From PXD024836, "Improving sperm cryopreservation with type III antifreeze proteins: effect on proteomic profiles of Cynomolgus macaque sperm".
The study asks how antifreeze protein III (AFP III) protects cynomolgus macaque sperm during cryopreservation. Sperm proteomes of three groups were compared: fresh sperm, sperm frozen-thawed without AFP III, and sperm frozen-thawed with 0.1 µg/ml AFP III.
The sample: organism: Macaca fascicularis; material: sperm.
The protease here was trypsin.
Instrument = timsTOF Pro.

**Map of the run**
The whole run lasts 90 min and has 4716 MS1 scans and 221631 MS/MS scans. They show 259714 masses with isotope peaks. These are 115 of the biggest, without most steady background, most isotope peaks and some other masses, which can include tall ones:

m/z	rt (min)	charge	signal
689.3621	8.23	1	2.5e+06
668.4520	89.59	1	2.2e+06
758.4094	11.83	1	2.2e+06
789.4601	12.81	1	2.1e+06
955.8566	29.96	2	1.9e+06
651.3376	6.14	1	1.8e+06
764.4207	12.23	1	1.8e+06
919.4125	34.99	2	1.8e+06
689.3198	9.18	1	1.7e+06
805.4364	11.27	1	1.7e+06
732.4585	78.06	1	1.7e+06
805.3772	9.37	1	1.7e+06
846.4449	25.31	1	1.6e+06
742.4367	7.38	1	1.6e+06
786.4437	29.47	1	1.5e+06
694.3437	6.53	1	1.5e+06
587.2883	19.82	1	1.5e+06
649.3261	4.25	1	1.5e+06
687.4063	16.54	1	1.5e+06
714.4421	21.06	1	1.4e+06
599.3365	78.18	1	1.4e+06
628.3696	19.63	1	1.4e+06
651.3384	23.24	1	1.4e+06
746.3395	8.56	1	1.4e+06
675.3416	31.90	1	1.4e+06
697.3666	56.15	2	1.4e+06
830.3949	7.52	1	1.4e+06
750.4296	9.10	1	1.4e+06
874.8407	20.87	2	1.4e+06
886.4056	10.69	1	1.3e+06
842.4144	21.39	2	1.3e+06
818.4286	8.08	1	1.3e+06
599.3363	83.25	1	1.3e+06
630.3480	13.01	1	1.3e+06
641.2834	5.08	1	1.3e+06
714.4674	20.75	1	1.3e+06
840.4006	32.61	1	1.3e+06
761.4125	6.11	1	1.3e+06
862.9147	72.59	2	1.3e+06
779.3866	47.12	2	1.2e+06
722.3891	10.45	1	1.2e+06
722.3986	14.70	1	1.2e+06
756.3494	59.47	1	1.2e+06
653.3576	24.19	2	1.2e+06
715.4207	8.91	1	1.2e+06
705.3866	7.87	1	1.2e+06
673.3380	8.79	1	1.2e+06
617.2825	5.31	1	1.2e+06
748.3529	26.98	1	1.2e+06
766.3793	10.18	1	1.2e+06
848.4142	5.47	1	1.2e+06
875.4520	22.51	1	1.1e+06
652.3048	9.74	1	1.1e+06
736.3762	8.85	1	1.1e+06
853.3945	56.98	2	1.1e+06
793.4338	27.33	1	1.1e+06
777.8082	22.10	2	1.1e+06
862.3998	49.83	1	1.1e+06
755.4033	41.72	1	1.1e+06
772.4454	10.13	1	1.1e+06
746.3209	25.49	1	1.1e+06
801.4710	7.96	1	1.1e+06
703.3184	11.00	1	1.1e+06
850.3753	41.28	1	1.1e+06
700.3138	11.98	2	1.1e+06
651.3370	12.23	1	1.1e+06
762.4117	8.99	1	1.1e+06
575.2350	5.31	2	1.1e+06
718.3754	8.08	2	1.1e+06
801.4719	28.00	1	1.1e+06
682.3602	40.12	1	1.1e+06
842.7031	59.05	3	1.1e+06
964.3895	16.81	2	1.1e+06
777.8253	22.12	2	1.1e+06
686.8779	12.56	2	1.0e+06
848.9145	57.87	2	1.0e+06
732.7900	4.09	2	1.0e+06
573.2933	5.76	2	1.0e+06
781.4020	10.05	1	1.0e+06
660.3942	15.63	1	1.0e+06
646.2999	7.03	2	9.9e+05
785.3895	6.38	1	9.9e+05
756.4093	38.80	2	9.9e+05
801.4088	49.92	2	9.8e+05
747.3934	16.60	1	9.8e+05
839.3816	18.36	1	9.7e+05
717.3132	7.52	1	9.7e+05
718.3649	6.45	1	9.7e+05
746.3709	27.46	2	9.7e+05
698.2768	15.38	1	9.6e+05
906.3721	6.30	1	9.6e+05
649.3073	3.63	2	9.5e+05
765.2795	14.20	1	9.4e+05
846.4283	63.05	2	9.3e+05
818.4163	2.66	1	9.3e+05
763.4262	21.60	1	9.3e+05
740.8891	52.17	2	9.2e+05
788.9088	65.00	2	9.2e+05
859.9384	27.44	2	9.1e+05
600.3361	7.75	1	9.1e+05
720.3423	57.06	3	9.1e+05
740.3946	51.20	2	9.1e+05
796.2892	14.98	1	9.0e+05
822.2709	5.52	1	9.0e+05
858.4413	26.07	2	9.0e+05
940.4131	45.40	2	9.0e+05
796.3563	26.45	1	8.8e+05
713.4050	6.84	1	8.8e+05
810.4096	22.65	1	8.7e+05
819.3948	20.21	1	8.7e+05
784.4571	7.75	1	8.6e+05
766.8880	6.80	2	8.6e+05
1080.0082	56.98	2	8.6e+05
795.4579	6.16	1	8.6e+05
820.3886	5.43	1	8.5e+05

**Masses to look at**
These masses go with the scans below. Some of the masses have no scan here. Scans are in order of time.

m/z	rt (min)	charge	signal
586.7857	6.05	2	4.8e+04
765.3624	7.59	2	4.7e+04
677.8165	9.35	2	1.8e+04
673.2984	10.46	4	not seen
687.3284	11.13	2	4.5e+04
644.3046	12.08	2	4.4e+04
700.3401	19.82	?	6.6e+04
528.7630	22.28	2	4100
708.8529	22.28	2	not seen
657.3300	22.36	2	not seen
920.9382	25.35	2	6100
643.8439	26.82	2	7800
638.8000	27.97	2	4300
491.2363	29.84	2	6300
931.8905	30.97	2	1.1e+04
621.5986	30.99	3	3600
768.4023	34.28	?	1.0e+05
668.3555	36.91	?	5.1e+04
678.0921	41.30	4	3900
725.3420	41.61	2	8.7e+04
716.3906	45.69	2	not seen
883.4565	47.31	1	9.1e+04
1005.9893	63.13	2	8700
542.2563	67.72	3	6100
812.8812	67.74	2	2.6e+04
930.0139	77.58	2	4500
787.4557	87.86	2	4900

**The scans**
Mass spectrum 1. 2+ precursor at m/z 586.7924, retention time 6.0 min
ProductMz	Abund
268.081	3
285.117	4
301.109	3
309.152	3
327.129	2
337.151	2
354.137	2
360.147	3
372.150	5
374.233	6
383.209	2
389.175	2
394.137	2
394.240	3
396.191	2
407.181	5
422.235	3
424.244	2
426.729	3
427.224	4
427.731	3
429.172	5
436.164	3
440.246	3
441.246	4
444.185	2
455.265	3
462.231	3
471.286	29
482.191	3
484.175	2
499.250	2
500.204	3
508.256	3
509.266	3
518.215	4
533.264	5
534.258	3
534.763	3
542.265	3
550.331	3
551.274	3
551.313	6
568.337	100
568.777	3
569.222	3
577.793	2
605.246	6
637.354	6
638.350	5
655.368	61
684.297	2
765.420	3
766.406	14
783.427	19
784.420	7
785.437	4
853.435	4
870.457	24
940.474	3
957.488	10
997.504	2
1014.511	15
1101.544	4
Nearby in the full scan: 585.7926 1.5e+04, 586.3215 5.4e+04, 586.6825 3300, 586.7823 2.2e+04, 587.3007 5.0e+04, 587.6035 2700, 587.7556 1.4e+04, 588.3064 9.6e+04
Best match: ASGSSQSPPNLK
Match probability: 0.99
Ion assignments: 568.337 -> y(5)+, 655.368 -> y(6)+, 471.286 -> y(4)+, 870.457 -> y(8)+, 783.427 -> y(7)+, 1014.511 -> y(10)+, 766.406 -> y(7)-NH3+, 957.488 -> y(9)+, 605.246 -> b(7)+, 551.313 -> y(5)-NH3+, 637.354 -> y(6)-H2O+, 374.233 -> y(3)+, 372.150 -> b(5)-H2O+, 638.350 -> y(6)-NH3+, 427.224 -> y(8)-NH3++, 1101.544 -> y(11)+, 853.435 -> y(8)-NH3+, 285.117 -> b(4)-H2O+, 518.215 -> b(6)+, 422.235 -> int PPNL, 309.152 -> int PPN, 551.274 -> y(11)++, 765.420 -> y(7)-H2O+, 360.147 -> int GSSQ, 500.204 -> b(6)-H2O+, 542.265 -> y(11)-H2O++, 426.729 -> y(8)-H2O++, 577.793 -> prec-H2O++, 499.250 -> y(10)-NH3++, 383.209 -> y(7)-H2O++

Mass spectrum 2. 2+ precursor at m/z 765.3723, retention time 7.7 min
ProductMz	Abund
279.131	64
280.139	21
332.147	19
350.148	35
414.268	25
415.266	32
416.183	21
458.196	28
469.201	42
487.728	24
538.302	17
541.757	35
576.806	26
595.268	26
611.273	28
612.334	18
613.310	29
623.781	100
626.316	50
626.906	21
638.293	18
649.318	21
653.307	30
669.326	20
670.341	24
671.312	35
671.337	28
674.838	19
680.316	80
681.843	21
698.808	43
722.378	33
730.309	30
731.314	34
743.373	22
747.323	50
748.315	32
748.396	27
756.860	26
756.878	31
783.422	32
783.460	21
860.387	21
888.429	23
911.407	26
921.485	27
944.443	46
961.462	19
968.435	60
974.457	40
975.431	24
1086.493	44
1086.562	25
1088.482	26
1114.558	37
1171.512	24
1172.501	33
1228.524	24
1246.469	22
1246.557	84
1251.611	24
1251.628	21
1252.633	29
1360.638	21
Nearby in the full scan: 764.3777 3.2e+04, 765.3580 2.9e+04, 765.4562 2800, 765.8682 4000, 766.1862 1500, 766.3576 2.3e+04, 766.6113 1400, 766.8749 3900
Best match: AVIGTNNIHGHHPY
Match probability: 0.99
Ion assignments: 623.781 -> y(11)++, 1246.557 -> y(11)+, 680.316 -> y(12)++, 279.131 -> y(2)+, 747.323 -> y(6)+, 626.316 -> b(12)++, 469.201 -> int HGHH, 974.457 -> y(8)+, 1114.558 -> b(11)+, 671.312 -> y(12)-H2O++, 1172.501 -> y(10)-NH3+, 783.422 -> b(8)+, 653.307 -> b(7)-NH3+, 1252.633 -> b(12)+ M+1, 595.268 -> y(10)++, 756.860 -> prec-NH3++, 1088.482 -> y(9)+, 1086.562 -> a(11)+, 670.341 -> b(7)+, 1228.524 -> y(11)-H2O+, 1171.512 -> y(10)-H2O+, 487.728 -> y(8)++, 416.183 -> y(3)+, 1251.628 -> b(12)+, 674.838 -> b(13)++, 538.302 -> b(6)-H2O+

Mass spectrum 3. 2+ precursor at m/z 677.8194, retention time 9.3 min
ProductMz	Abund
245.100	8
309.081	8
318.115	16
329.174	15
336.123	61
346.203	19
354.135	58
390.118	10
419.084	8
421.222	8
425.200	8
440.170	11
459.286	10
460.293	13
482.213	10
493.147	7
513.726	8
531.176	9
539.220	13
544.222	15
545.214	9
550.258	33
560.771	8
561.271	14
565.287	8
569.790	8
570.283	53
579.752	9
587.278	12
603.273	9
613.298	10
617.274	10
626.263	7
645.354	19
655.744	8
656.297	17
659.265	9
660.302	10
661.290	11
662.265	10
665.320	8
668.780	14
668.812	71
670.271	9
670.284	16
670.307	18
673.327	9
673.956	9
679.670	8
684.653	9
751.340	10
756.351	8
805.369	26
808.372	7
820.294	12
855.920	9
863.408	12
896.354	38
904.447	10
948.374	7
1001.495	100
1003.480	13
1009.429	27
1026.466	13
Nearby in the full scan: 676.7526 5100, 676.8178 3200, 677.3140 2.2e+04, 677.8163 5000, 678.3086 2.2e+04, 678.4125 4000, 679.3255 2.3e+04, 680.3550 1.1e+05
Best match: ESHPVC[Carbamidomethyl]ADLQAK
Match probability: 0.99
Ion assignments: 1001.495 -> y(9)+, 668.812 -> prec-H2O++, 336.123 -> b(3)-H2O+, 354.135 -> b(3)+, 896.354 -> b(8)+, 550.258 -> b(5)+, 1009.429 -> b(9)+, 805.369 -> y(7)+, 346.203 -> y(3)+, 645.354 -> y(6)+, 656.297 -> int PVC[Carbamidomethyl]ADL, 329.174 -> y(3)-NH3+, 561.271 -> y(10)-NH3++, 613.298 -> y(11)++, 904.447 -> y(8)+, 459.286 -> y(4)+, 560.771 -> y(10)-H2O++, 569.790 -> y(10)++

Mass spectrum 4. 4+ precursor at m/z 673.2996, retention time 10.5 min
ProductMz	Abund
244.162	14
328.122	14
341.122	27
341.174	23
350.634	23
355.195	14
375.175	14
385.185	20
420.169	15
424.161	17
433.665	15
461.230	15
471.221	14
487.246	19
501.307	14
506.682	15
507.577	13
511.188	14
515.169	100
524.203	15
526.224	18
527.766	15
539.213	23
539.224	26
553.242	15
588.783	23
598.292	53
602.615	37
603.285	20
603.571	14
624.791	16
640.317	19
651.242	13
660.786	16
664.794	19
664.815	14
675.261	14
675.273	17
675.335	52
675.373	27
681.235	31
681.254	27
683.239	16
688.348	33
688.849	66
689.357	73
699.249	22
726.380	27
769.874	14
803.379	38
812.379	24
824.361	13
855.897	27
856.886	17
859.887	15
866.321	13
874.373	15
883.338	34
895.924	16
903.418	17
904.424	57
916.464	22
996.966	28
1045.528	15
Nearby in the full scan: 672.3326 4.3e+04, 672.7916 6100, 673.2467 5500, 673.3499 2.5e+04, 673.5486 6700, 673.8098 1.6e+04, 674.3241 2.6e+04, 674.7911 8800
Best match: C[Carbamidomethyl]PPC[Carbamidomethyl]PSPSPSSC[Carbamidomethyl]PPKPC[Carbamidomethyl]AKPC[Carbamidomethyl]PPK
Match probability: 0.90
Ion assignments: 515.169 -> b(4)+, 689.357 -> y(12)++ M+1, 688.849 -> y(12)++, 904.424 -> y(16)++, 598.292 -> y(5)+, 803.379 -> y(14)-H2O++, 883.338 -> b(8)+, 681.235 -> b(6)-H2O+, 855.897 -> y(15)++, 726.380 -> y(6)+, 539.224 -> int PPC[Carbamidomethyl]PS, 812.379 -> y(14)++, 699.249 -> b(6)+, 603.285 -> y(16)+++, 244.162 -> y(2)+

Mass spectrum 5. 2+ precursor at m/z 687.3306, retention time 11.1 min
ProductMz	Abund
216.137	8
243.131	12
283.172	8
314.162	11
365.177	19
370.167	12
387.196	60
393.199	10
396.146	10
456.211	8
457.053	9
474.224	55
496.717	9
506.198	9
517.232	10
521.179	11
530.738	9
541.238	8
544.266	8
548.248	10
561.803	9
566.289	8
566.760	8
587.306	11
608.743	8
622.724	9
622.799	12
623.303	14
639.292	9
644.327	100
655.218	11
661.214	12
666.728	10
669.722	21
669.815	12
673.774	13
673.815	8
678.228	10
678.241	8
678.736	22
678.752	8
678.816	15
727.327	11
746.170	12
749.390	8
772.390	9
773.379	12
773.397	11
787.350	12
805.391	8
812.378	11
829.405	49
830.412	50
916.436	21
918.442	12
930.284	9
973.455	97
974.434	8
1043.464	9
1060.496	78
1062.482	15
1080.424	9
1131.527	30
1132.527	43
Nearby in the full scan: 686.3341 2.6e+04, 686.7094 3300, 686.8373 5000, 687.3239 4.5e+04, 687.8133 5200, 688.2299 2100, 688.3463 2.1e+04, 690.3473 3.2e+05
Best match: ELASGSGQGLSPDR
Match probability: 0.99
Ion assignments: 644.327 -> y(6)+, 973.455 -> y(10)+, 1060.496 -> y(11)+, 387.196 -> y(3)+, 474.224 -> y(4)+, 830.412 -> y(8)+ M+1, 829.405 -> y(8)+, 1131.527 -> y(12)+, 916.436 -> y(9)+, 678.816 -> prec-NH3++, 623.303 -> y(13)++ M+1, 370.167 -> y(3)-NH3+, 243.131 -> b(2)+, 622.799 -> y(13)++, 787.350 -> b(9)+, 587.306 -> y(5)+, 314.162 -> b(3)+, 812.378 -> y(8)-NH3+, 1043.464 -> y(11)-NH3+, 772.390 -> y(7)+, 456.211 -> y(4)-H2O+

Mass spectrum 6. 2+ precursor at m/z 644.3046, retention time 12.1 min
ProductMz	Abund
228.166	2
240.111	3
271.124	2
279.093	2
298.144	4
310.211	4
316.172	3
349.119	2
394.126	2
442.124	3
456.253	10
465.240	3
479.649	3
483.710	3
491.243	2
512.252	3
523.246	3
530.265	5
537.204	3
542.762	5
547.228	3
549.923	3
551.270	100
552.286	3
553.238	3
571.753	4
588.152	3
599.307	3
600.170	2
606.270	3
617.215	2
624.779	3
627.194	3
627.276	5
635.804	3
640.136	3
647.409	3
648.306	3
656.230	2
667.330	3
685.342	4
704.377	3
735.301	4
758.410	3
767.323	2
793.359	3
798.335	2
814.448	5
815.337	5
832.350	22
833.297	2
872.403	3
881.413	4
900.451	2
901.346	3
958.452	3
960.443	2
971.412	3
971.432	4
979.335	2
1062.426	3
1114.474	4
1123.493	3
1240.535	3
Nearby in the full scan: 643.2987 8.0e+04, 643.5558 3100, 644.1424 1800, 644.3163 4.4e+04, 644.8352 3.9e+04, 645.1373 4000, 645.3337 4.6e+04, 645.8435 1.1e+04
Best match: no confident match

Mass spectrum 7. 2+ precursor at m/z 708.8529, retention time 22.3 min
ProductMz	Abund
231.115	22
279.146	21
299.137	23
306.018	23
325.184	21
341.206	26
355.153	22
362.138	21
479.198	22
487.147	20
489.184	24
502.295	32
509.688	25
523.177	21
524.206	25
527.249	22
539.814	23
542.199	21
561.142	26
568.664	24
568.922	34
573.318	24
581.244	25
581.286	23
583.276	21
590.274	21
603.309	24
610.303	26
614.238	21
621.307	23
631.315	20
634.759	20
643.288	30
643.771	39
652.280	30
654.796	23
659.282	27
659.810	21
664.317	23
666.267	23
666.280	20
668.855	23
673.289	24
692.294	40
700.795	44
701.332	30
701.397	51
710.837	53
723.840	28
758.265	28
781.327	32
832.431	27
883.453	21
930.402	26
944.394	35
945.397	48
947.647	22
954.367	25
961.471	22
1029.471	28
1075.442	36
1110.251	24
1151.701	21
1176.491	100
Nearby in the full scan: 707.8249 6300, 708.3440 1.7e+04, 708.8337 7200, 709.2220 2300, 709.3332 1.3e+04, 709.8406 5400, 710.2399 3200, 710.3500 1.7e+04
Best match: VIDQEMQAIGGQK
Match probability: 0.60
Ion assignments: 701.397 -> y(7)+, 502.295 -> y(5)+, 832.431 -> y(8)+, 961.471 -> y(9)+

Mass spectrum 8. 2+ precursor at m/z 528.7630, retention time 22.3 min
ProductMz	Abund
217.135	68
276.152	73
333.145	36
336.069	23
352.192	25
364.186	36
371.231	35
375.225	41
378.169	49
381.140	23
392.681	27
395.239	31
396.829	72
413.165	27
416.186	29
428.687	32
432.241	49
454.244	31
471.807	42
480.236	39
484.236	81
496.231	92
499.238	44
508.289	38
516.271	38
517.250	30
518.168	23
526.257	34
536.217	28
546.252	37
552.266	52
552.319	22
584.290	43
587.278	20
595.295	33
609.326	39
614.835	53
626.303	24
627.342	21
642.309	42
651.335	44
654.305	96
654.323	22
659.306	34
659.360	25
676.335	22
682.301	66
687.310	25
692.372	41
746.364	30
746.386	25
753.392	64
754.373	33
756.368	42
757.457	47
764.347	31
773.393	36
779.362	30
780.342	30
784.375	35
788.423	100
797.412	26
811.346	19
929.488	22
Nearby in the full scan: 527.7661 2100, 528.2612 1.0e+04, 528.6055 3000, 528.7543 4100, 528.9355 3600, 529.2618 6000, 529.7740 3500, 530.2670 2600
Best match: HMINWVEK
Match probability: 0.90
Ion assignments: 788.423 -> y(6)+, 496.231 -> b(4)+, 276.152 -> y(2)+, 682.301 -> b(5)+, 375.225 -> y(3)+, 333.145 -> b(5)-NH3++, 364.186 -> b(3)-H2O+, 764.347 -> b(6)-NH3+

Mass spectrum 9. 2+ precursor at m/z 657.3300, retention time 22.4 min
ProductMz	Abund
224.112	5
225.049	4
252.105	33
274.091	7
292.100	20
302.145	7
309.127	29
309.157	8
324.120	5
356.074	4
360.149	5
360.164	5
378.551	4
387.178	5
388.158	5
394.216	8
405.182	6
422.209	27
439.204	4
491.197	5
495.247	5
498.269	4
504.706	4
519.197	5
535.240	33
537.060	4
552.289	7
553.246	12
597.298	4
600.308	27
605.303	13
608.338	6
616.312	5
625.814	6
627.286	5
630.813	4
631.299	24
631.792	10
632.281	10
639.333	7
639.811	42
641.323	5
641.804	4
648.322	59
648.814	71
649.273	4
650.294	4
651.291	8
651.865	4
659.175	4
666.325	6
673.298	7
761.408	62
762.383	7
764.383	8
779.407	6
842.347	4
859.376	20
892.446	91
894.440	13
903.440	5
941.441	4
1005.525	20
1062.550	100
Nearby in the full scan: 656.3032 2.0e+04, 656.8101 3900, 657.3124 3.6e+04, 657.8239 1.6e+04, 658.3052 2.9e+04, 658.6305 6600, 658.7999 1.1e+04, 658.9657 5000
Best match: NHGIMLLSASDR
Match probability: 0.99
Ion assignments: 1062.550 -> y(10)+, 892.446 -> y(8)+, 648.814 -> prec-NH3++, 761.408 -> y(7)+, 648.322 -> y(6)+, 535.240 -> y(5)+, 252.105 -> b(2)+, 309.127 -> b(3)+, 600.308 -> y(11)++, 422.209 -> b(4)+, 631.299 -> y(6)-NH3+, 1005.525 -> y(9)+, 292.100 -> b(3)-NH3+, 553.246 -> b(5)+, 394.216 -> a(4)+, 762.383 -> b(7)-NH3+, 779.407 -> b(7)+, 666.325 -> b(6)+, 405.182 -> b(4)-NH3+, 360.149 -> y(3)-NH3+, 224.112 -> a(2)+, 439.204 -> int HGIM

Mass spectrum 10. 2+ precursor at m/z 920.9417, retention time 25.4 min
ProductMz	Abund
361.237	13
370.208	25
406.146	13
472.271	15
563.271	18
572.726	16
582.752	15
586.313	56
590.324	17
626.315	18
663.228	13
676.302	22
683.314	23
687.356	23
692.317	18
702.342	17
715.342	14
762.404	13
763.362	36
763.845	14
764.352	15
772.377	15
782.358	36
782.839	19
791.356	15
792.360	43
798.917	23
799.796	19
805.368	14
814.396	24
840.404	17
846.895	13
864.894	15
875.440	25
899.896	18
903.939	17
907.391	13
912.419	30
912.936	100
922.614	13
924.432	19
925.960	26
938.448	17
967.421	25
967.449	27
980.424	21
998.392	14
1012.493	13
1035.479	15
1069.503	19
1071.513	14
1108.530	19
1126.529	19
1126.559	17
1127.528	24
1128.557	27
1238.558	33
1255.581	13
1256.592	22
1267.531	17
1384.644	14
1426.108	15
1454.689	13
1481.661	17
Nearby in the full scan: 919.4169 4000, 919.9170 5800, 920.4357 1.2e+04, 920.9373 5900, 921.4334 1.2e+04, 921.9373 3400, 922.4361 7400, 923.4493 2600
Best match: LTTAAQEGGHNDGVETIK
Match probability: 0.99
Ion assignments: 586.313 -> b(6)+, 782.358 -> b(16)-H2O++, 763.362 -> y(15)++, 1238.558 -> y(12)-NH3+, 912.419 -> prec-NH3++, 875.440 -> y(8)+, 683.314 -> y(13)-H2O++, 676.302 -> b(14)++, 1108.530 -> y(11)-H2O+, 782.839 -> b(16)-NH3++, 1069.503 -> y(10)+, 692.317 -> y(13)++, 1126.559 -> y(11)+, 791.356 -> b(16)++, 472.271 -> y(4)-H2O+, 772.377 -> b(8)+, 805.368 -> y(16)-NH3++, 715.342 -> b(7)+, 1012.493 -> y(9)+, 1454.689 -> y(14)+, 361.237 -> y(3)+, 1255.581 -> y(12)+

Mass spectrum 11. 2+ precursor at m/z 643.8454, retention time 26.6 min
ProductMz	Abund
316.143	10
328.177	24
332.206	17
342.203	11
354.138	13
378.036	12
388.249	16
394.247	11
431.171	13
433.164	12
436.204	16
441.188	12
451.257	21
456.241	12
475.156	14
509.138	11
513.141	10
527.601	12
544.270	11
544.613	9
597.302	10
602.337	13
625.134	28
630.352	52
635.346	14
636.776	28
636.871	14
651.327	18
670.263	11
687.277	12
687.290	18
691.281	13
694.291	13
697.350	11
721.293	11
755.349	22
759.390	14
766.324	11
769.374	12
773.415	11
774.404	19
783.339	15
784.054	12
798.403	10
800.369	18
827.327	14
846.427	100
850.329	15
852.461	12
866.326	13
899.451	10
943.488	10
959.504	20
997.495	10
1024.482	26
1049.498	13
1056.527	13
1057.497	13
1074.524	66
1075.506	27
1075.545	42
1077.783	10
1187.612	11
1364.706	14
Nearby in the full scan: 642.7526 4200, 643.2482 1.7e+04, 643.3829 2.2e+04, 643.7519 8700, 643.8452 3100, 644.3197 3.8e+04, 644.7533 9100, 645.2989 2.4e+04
Best match: VLDLSENQLQK
Match probability: 0.99
Ion assignments: 846.427 -> y(7)+, 1074.524 -> y(9)+, 630.352 -> y(5)+, 328.177 -> b(3)+, 959.504 -> y(8)+, 388.249 -> y(3)+, 759.390 -> y(6)+, 635.346 -> prec-NH3++, 1056.527 -> y(9)-H2O+, 1057.497 -> y(9)-NH3+, 1187.612 -> y(10)+, 899.451 -> b(8)+

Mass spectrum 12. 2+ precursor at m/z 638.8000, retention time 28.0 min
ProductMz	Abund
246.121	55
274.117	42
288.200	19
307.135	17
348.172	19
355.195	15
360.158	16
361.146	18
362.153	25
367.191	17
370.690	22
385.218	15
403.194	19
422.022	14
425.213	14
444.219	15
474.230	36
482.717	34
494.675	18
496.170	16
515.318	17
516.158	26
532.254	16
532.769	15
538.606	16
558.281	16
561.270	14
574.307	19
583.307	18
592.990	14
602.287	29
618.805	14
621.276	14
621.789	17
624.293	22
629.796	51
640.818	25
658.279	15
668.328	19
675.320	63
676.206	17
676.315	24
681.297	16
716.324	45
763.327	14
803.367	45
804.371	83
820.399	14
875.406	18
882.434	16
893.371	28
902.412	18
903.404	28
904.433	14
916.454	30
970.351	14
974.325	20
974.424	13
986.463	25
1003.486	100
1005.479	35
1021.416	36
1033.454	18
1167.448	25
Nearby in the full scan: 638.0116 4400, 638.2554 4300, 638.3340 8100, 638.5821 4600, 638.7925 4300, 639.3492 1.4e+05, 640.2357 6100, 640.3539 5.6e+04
Best match: no confident match

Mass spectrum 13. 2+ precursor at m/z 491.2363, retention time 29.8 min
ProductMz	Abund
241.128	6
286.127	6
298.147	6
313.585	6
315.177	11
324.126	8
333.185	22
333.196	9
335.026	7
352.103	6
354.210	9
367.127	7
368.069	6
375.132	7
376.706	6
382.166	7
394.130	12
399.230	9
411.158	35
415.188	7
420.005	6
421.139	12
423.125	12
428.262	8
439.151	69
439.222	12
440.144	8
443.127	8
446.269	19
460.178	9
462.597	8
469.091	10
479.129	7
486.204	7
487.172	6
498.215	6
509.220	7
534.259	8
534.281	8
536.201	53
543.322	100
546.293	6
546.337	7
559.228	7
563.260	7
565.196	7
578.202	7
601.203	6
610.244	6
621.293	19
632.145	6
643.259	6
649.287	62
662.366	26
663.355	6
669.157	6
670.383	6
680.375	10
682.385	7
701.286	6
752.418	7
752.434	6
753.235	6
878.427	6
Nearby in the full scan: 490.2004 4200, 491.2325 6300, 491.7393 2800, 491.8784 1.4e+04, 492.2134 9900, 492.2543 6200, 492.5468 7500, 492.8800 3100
Best match: DDAHPLWK
Match probability: 0.95
Ion assignments: 543.322 -> y(4)+, 439.151 -> b(4)+, 649.287 -> b(6)+, 536.201 -> b(5)+, 411.158 -> a(4)+, 333.185 -> y(2)+, 621.293 -> a(6)+, 446.269 -> y(3)+, 421.139 -> b(4)-H2O+, 315.177 -> y(2)-H2O+, 680.375 -> y(5)+, 324.126 -> int DAH, 428.262 -> y(3)-H2O+, 663.355 -> y(5)-NH3+

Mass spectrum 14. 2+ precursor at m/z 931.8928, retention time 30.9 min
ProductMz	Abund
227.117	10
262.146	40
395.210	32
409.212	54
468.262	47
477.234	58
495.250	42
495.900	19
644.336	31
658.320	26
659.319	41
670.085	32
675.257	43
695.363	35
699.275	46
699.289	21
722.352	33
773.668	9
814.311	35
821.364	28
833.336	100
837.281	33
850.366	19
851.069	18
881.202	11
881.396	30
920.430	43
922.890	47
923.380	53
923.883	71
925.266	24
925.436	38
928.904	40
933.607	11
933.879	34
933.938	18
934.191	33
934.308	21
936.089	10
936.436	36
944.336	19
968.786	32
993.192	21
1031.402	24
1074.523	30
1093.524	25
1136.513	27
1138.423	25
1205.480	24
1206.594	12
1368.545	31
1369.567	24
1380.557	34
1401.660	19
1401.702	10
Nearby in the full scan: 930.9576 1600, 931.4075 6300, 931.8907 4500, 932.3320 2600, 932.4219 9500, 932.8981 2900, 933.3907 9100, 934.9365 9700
Best match: TPGPAAYYVEDC[Carbamidomethyl]YNSR
Match probability: 0.90
Ion assignments: 923.883 -> prec-NH3++ M+1, 923.380 -> prec-NH3++, 922.890 -> prec-H2O++, 495.250 -> b(6)+, 262.146 -> y(2)+, 814.311 -> y(6)+, 1368.545 -> y(10)+, 881.396 -> y(15)++, 658.320 -> b(7)+, 1205.480 -> y(9)+, 699.289 -> y(5)+

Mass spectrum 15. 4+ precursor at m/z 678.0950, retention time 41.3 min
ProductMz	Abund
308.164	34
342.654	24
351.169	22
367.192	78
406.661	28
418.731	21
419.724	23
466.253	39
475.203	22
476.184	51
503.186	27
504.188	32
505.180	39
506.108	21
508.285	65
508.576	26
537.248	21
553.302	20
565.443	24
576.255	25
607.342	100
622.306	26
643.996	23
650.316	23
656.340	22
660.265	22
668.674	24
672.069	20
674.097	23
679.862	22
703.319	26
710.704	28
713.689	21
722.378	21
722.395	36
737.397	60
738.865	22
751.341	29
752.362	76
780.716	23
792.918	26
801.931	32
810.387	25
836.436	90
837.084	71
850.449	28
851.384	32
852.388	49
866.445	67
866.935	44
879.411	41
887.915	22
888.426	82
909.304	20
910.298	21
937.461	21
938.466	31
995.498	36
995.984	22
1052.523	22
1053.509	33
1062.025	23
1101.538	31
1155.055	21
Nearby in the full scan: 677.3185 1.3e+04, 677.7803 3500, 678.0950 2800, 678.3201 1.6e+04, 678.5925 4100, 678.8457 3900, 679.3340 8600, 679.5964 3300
Best match: SLGLHVNEEEQERPVGVLTSS[Dehydrated]VYGK
Match probability: 0.15
Competing matches: SLGLHVNEEEQERPVGVLTS[Dehydrated]SVYGK (0.15); SLGLHVNEEEQERPVGVLT[Dehydrated]SSVYGK (0.05)
The fragments leave the site open.
Ion assignments (first sequence): 607.342 -> b(6)+, 836.436 -> y(8)+, 367.192 -> y(3)+, 752.362 -> b(13)-H2O++, 837.084 -> y(23)+++, 508.285 -> b(5)+, 737.397 -> y(14)++, 879.411 -> b(16)-NH3++, 466.253 -> y(4)+, 1101.538 -> y(20)++, 622.306 -> y(6)+, 792.918 -> y(15)-NH3++, 887.915 -> b(16)++, 937.461 -> b(17)++

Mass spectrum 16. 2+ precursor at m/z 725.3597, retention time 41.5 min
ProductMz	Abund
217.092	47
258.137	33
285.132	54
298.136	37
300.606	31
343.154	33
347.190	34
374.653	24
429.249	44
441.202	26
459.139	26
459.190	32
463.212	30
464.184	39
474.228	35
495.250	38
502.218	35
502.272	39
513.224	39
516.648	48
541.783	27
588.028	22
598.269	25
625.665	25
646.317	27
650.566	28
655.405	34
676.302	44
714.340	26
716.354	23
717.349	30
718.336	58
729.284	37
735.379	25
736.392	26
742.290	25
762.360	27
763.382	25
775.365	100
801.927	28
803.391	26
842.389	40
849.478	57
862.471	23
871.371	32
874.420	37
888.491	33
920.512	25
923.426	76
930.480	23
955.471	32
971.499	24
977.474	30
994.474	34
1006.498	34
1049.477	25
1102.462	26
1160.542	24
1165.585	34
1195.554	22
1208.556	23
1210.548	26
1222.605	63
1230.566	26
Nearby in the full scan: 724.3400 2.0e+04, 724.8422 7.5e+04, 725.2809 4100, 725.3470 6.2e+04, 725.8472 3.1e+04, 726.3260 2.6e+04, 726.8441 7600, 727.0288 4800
Best match: HFNMALQISNFK
Match probability: 0.99
Ion assignments: 849.478 -> y(7)+, 285.132 -> b(2)+, 842.389 -> b(7)+, 495.250 -> y(4)+, 1165.585 -> y(10)+, 955.471 -> b(8)+, 714.340 -> b(6)+, 736.392 -> y(6)+, 920.512 -> y(8)+, 716.354 -> prec-H2O++

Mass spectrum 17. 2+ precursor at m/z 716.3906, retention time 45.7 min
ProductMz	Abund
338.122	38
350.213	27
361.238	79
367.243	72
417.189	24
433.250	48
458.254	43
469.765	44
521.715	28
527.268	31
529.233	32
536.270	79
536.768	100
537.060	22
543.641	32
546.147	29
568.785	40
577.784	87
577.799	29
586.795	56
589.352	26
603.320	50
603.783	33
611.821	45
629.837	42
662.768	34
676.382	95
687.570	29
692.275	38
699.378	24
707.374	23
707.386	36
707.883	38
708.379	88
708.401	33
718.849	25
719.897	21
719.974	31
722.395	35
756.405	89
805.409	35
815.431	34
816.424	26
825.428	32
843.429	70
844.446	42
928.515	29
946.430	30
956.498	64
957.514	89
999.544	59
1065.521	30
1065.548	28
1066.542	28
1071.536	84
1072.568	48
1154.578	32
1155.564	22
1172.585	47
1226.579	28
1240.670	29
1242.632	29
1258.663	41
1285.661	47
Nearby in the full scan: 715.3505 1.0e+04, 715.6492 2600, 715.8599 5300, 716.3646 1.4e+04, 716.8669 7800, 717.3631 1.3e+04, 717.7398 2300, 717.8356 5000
Best match: PLRPYESLDTLK
Match probability: 0.99
Ion assignments: 536.768 -> b(9)++ M+1, 676.382 -> y(6)+, 756.405 -> b(6)+, 1071.536 -> b(9)+, 536.270 -> b(9)++, 361.238 -> y(3)+, 367.243 -> b(3)+, 843.429 -> b(7)+, 956.498 -> b(8)+, 586.795 -> b(10)++, 1285.661 -> b(11)+, 1172.585 -> b(10)+, 458.254 -> y(4)-H2O+, 707.883 -> prec-NH3++, 707.386 -> prec-H2O++, 805.409 -> y(7)+, 815.431 -> a(7)+, 825.428 -> b(7)-H2O+, 1154.578 -> b(10)-H2O+, 527.268 -> b(9)-H2O++, 928.515 -> a(8)+, 577.799 -> b(10)-H2O++, 1066.542 -> y(9)+ M+1, 1065.548 -> y(9)+, 350.213 -> b(3)-NH3+, 589.352 -> y(5)+, 1155.564 -> b(10)-NH3+

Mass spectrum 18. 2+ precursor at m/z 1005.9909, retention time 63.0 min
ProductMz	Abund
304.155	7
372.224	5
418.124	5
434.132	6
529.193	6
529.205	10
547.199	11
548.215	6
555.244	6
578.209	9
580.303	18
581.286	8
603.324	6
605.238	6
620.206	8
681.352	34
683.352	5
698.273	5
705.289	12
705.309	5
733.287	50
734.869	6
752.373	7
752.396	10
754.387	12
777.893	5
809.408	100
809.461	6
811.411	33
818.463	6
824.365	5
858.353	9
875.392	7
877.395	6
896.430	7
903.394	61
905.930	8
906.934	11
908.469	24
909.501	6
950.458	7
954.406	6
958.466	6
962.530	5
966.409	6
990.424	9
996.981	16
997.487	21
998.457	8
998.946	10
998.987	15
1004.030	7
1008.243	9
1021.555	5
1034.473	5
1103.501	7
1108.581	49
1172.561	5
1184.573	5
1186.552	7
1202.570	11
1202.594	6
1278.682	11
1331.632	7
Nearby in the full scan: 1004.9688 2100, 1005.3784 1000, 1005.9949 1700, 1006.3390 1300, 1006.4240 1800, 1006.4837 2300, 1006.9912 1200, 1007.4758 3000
Best match: LSC[Carbamidomethyl]GEWK[Acetyl]SLVGATYIER
Match probability: 0.90
Ion assignments: 809.408 -> y(7)+, 903.394 -> b(7)+, 733.287 -> b(6)+, 1108.581 -> y(10)+, 681.352 -> y(5)+, 908.469 -> y(8)+, 997.487 -> prec-NH3++, 580.303 -> y(4)+, 996.981 -> prec-H2O++, 705.289 -> a(6)+, 1278.682 -> y(11)+, 752.396 -> y(6)+, 529.205 -> b(5)-H2O+, 990.424 -> b(8)+, 905.930 -> y(15)++, 1103.501 -> b(9)+, 875.392 -> a(7)+, 304.155 -> y(2)+, 1202.594 -> b(10)+, 434.132 -> int SC[Carbamidomethyl]GE, 1184.573 -> b(10)-H2O+, 1021.555 -> y(9)+

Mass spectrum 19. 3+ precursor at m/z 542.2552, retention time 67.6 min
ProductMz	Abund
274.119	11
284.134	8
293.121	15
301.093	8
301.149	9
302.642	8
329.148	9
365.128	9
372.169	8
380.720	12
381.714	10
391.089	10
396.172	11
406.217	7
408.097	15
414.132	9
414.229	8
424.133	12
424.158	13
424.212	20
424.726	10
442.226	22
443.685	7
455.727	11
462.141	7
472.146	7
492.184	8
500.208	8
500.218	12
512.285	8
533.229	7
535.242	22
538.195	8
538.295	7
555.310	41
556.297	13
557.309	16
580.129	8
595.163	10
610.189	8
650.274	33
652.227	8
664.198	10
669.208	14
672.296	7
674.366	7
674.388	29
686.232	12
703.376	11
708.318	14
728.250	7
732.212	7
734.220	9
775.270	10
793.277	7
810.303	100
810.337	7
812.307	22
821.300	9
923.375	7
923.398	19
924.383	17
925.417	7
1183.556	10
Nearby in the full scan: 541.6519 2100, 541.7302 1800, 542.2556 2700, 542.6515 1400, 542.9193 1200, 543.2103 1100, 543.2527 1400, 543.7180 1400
Best match: PGSSILFLC[Carbamidomethyl]DMQEK
Match probability: 0.90
Ion assignments: 810.303 -> y(6)+, 555.310 -> b(6)+, 650.274 -> y(5)+, 442.226 -> b(5)+, 535.242 -> y(4)+, 424.212 -> b(5)-H2O+, 923.398 -> y(7)+, 1183.556 -> y(9)+, 301.149 -> a(4)+, 329.148 -> b(4)+, 414.229 -> a(5)+, 793.277 -> y(6)-NH3+

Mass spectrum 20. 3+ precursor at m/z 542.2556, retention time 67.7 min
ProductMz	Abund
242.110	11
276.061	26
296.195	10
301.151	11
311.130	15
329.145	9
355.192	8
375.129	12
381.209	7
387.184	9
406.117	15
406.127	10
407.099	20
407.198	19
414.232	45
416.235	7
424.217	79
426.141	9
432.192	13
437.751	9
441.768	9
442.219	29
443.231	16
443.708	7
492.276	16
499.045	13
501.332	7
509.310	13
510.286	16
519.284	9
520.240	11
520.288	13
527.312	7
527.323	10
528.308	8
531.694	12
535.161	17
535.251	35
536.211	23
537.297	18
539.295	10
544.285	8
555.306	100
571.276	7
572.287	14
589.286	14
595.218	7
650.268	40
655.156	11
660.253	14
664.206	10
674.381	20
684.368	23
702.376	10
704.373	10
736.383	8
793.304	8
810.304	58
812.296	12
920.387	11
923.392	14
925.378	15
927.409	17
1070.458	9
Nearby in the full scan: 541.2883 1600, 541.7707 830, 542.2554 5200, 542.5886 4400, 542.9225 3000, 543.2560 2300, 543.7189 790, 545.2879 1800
The same precursor as scan 19 and at about the same time. Recurring here: that scan's b(4)+, b(5)+, b(6)+, y(4)+, y(5)+, y(6)+ and y(7)+.
Best match: PGSSILFLC[Carbamidomethyl]DMQEK
Match probability: 0.90
Ion assignments: 555.306 -> b(6)+, 424.217 -> b(5)-H2O+, 810.304 -> y(6)+, 414.232 -> a(5)+, 650.268 -> y(5)+, 535.251 -> y(4)+, 442.219 -> b(5)+, 536.211 -> int FLC[Carbamidomethyl]D, 684.368 -> b(7)-H2O+, 674.381 -> a(7)+, 407.099 -> int C[Carbamidomethyl]DM, 537.297 -> b(6)-H2O+, 535.161 -> int C[Carbamidomethyl]DMQ, 311.130 -> b(4)-H2O+, 923.392 -> y(7)+, 375.129 -> int DMQ, 242.110 -> b(3)+, 702.376 -> b(7)+, 387.184 -> y(3)-NH3+, 329.145 -> b(4)+, 1070.458 -> y(8)+, 527.312 -> a(6)+

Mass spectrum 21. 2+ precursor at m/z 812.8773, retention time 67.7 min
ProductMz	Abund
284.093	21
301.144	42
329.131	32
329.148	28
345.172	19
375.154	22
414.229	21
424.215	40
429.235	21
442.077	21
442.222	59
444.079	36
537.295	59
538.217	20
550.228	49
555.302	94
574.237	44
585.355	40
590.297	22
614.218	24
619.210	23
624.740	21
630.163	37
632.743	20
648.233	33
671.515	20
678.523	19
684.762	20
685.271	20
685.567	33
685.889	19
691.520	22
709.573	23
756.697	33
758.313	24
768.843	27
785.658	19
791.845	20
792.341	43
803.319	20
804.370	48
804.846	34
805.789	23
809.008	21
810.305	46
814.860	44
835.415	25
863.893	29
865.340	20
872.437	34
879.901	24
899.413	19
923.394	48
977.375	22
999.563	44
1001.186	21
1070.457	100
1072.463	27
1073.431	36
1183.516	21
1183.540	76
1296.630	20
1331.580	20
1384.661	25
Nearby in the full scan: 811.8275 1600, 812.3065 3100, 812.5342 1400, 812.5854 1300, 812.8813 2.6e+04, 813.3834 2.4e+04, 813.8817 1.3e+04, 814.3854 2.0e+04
The same neutral mass as scan 19, at another charge and at about the same time. The peaks in common include that scan's b(4)+, b(5)+, b(6)+, y(6)+, y(7)+ and y(9)+.
Best match: PGSSILFLC[Carbamidomethyl]DMQEK
Match probability: 0.90
Ion assignments: 1070.457 -> y(8)+, 555.302 -> b(6)+, 1183.540 -> y(9)+, 442.222 -> b(5)+, 537.295 -> b(6)-H2O+, 804.370 -> prec-NH3++, 923.394 -> y(7)+, 810.305 -> y(6)+, 424.215 -> b(5)-H2O+, 329.148 -> b(4)+, 414.229 -> a(5)+, 1296.630 -> y(10)+, 1331.580 -> b(12)-H2O+, 345.172 -> int GSSI

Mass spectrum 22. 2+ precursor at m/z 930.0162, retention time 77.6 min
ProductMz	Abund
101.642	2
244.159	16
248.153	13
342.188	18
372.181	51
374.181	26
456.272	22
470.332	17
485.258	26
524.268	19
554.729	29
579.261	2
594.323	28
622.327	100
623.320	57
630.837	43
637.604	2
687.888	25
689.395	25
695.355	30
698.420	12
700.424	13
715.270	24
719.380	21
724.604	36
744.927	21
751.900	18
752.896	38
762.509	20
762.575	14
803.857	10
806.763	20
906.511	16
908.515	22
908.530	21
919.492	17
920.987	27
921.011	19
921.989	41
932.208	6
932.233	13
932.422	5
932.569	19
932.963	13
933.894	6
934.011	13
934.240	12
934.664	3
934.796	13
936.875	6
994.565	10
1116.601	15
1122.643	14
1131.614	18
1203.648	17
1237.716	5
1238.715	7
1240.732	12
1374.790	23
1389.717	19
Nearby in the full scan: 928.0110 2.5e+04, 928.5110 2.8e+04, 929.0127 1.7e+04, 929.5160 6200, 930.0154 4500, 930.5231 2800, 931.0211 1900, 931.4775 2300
Best match: [Carbamyl]-SVAAIHPSLEIPMLIPK
Match probability: 0.85
Ion assignments: 622.327 -> b(6)+, 372.181 -> b(4)+, 695.355 -> b(13)++, 687.888 -> y(12)++, 1374.790 -> y(12)+, 719.380 -> b(7)+, 921.011 -> prec-H2O++, 1389.717 -> b(13)+, 751.900 -> b(14)++, 919.492 -> b(9)+, 470.332 -> y(4)+, 244.159 -> y(2)+, 1122.643 -> y(10)-H2O+, 698.420 -> y(6)+, 1238.715 -> y(11)+ M+1, 1237.716 -> y(11)+

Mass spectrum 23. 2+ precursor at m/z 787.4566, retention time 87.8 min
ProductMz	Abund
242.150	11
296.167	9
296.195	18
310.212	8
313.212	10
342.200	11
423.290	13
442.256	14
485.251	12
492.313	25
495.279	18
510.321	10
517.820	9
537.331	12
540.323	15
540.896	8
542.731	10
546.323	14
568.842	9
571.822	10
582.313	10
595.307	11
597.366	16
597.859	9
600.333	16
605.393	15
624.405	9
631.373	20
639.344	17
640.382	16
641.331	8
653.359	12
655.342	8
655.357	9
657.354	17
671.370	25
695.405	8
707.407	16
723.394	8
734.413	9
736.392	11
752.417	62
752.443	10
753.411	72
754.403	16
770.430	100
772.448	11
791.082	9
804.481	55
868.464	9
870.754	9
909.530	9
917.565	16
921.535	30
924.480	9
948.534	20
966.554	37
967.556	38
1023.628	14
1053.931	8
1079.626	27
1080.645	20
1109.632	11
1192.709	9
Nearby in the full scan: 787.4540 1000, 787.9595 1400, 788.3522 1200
Best match: AVAVTNTLPVLLSLY
Match probability: 0.90
Ion assignments: 770.430 -> b(8)+, 753.411 -> b(8)-NH3+, 752.417 -> b(8)-H2O+, 804.481 -> y(7)+, 967.556 -> b(10)+ M+1, 966.554 -> b(10)+, 1079.626 -> b(11)+, 948.534 -> b(10)-H2O+, 495.279 -> y(4)+, 657.354 -> b(7)+, 639.344 -> b(7)-H2O+, 917.565 -> y(8)+, 442.256 -> b(5)+, 423.290 -> int LPVL, 242.150 -> b(3)+, 1192.709 -> b(12)+, 310.212 -> int LPV

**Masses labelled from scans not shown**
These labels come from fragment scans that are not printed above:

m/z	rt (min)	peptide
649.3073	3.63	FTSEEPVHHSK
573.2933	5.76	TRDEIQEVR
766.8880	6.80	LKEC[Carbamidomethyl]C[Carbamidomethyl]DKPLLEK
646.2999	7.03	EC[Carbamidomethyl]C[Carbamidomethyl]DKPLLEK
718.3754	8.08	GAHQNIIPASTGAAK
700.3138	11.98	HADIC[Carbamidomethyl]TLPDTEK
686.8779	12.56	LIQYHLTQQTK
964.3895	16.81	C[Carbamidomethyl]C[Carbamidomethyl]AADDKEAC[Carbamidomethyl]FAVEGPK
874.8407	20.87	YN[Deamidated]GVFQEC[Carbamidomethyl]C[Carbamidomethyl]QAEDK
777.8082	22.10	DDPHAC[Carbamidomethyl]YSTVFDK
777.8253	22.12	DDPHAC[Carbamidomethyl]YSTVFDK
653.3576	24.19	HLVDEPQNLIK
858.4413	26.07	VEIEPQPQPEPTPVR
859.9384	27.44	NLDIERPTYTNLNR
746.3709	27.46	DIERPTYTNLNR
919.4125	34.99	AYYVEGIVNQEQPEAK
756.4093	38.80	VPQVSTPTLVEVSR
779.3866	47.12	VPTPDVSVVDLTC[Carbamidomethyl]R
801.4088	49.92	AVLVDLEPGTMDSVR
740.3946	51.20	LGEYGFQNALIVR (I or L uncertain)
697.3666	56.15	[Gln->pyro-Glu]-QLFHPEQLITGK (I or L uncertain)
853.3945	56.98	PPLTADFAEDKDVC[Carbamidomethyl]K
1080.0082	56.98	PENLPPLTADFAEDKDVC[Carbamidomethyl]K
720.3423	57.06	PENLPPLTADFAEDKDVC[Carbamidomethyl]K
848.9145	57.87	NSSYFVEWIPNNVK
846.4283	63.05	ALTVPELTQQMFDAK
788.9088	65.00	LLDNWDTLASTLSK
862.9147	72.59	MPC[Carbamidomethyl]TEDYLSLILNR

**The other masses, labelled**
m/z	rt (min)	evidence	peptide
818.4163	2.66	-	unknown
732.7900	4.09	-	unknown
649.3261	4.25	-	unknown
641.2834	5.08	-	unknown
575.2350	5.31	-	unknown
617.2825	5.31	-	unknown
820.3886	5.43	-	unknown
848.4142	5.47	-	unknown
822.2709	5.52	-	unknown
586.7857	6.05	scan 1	ASGSSQSPPNLK
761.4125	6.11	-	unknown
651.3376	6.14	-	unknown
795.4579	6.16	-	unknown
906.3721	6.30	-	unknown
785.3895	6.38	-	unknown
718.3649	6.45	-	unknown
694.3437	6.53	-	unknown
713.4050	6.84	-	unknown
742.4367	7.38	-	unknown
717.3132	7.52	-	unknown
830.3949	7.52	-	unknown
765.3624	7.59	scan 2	AVIGTNNIHGHHPY
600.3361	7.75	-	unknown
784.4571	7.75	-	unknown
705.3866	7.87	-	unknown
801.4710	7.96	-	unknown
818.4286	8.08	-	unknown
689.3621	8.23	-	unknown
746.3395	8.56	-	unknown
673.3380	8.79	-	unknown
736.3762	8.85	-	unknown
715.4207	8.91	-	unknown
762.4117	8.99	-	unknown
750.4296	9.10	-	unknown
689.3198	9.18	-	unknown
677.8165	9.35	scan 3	ESHPVC[Carbamidomethyl]ADLQAK
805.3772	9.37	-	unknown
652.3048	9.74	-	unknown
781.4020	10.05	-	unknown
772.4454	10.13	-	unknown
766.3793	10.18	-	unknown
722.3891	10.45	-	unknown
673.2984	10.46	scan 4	C[Carbamidomethyl]PPC[Carbamidomethyl]PSPSPSSC[Carbamidomethyl]PPKPC[Carbamidomethyl]AKPC[Carbamidomethyl]PPK
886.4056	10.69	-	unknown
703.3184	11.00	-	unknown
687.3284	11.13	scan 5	ELASGSGQGLSPDR
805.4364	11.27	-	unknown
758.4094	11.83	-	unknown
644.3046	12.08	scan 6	unknown
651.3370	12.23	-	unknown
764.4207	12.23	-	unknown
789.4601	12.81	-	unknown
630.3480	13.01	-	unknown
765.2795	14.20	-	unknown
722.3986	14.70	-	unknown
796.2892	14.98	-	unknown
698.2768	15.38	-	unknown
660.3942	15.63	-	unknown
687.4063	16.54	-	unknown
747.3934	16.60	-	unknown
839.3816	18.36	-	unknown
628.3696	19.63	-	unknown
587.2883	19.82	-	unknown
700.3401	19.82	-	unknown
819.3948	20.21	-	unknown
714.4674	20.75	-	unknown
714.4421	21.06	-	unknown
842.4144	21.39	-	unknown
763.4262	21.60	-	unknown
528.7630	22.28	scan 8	HMINWVEK
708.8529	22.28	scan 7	VIDQEMQAIGGQK (uncertain)
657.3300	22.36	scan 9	NHGIMLLSASDR
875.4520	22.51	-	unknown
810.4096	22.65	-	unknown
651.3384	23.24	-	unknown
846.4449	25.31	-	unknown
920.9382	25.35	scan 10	LTTAAQEGGHNDGVETIK
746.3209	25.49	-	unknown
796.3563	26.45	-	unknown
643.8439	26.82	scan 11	VLDLSENQLQK
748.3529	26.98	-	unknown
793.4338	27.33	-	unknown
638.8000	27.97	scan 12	unknown
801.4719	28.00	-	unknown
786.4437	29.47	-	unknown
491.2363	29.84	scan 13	DDAHPLWK
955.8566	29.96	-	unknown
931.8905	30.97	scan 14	TPGPAAYYVEDC[Carbamidomethyl]YNSR
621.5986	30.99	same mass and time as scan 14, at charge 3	TPGPAAYYVEDC[Carbamidomethyl]YNSR
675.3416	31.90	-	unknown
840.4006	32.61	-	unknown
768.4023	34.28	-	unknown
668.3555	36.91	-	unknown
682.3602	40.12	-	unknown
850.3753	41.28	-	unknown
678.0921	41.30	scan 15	SLGLHVNEEEQERPVGVLTSS[Dehydrated]VYGK (only a guess)
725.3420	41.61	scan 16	HFNMALQISNFK
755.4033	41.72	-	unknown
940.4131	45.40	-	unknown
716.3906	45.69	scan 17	PLRPYESLDTLK
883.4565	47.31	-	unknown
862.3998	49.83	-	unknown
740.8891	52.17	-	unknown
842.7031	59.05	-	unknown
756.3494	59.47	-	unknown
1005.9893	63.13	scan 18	LSC[Carbamidomethyl]GEWK[Acetyl]SLVGATYIER
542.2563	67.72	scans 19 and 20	PGSSILFLC[Carbamidomethyl]DMQEK
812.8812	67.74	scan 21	PGSSILFLC[Carbamidomethyl]DMQEK
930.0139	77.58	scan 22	[Carbamyl]-SVAAIHPSLEIPMLIPK
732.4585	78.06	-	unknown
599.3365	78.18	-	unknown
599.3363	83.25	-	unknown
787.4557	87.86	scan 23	AVAVTNTLPVLLSLY
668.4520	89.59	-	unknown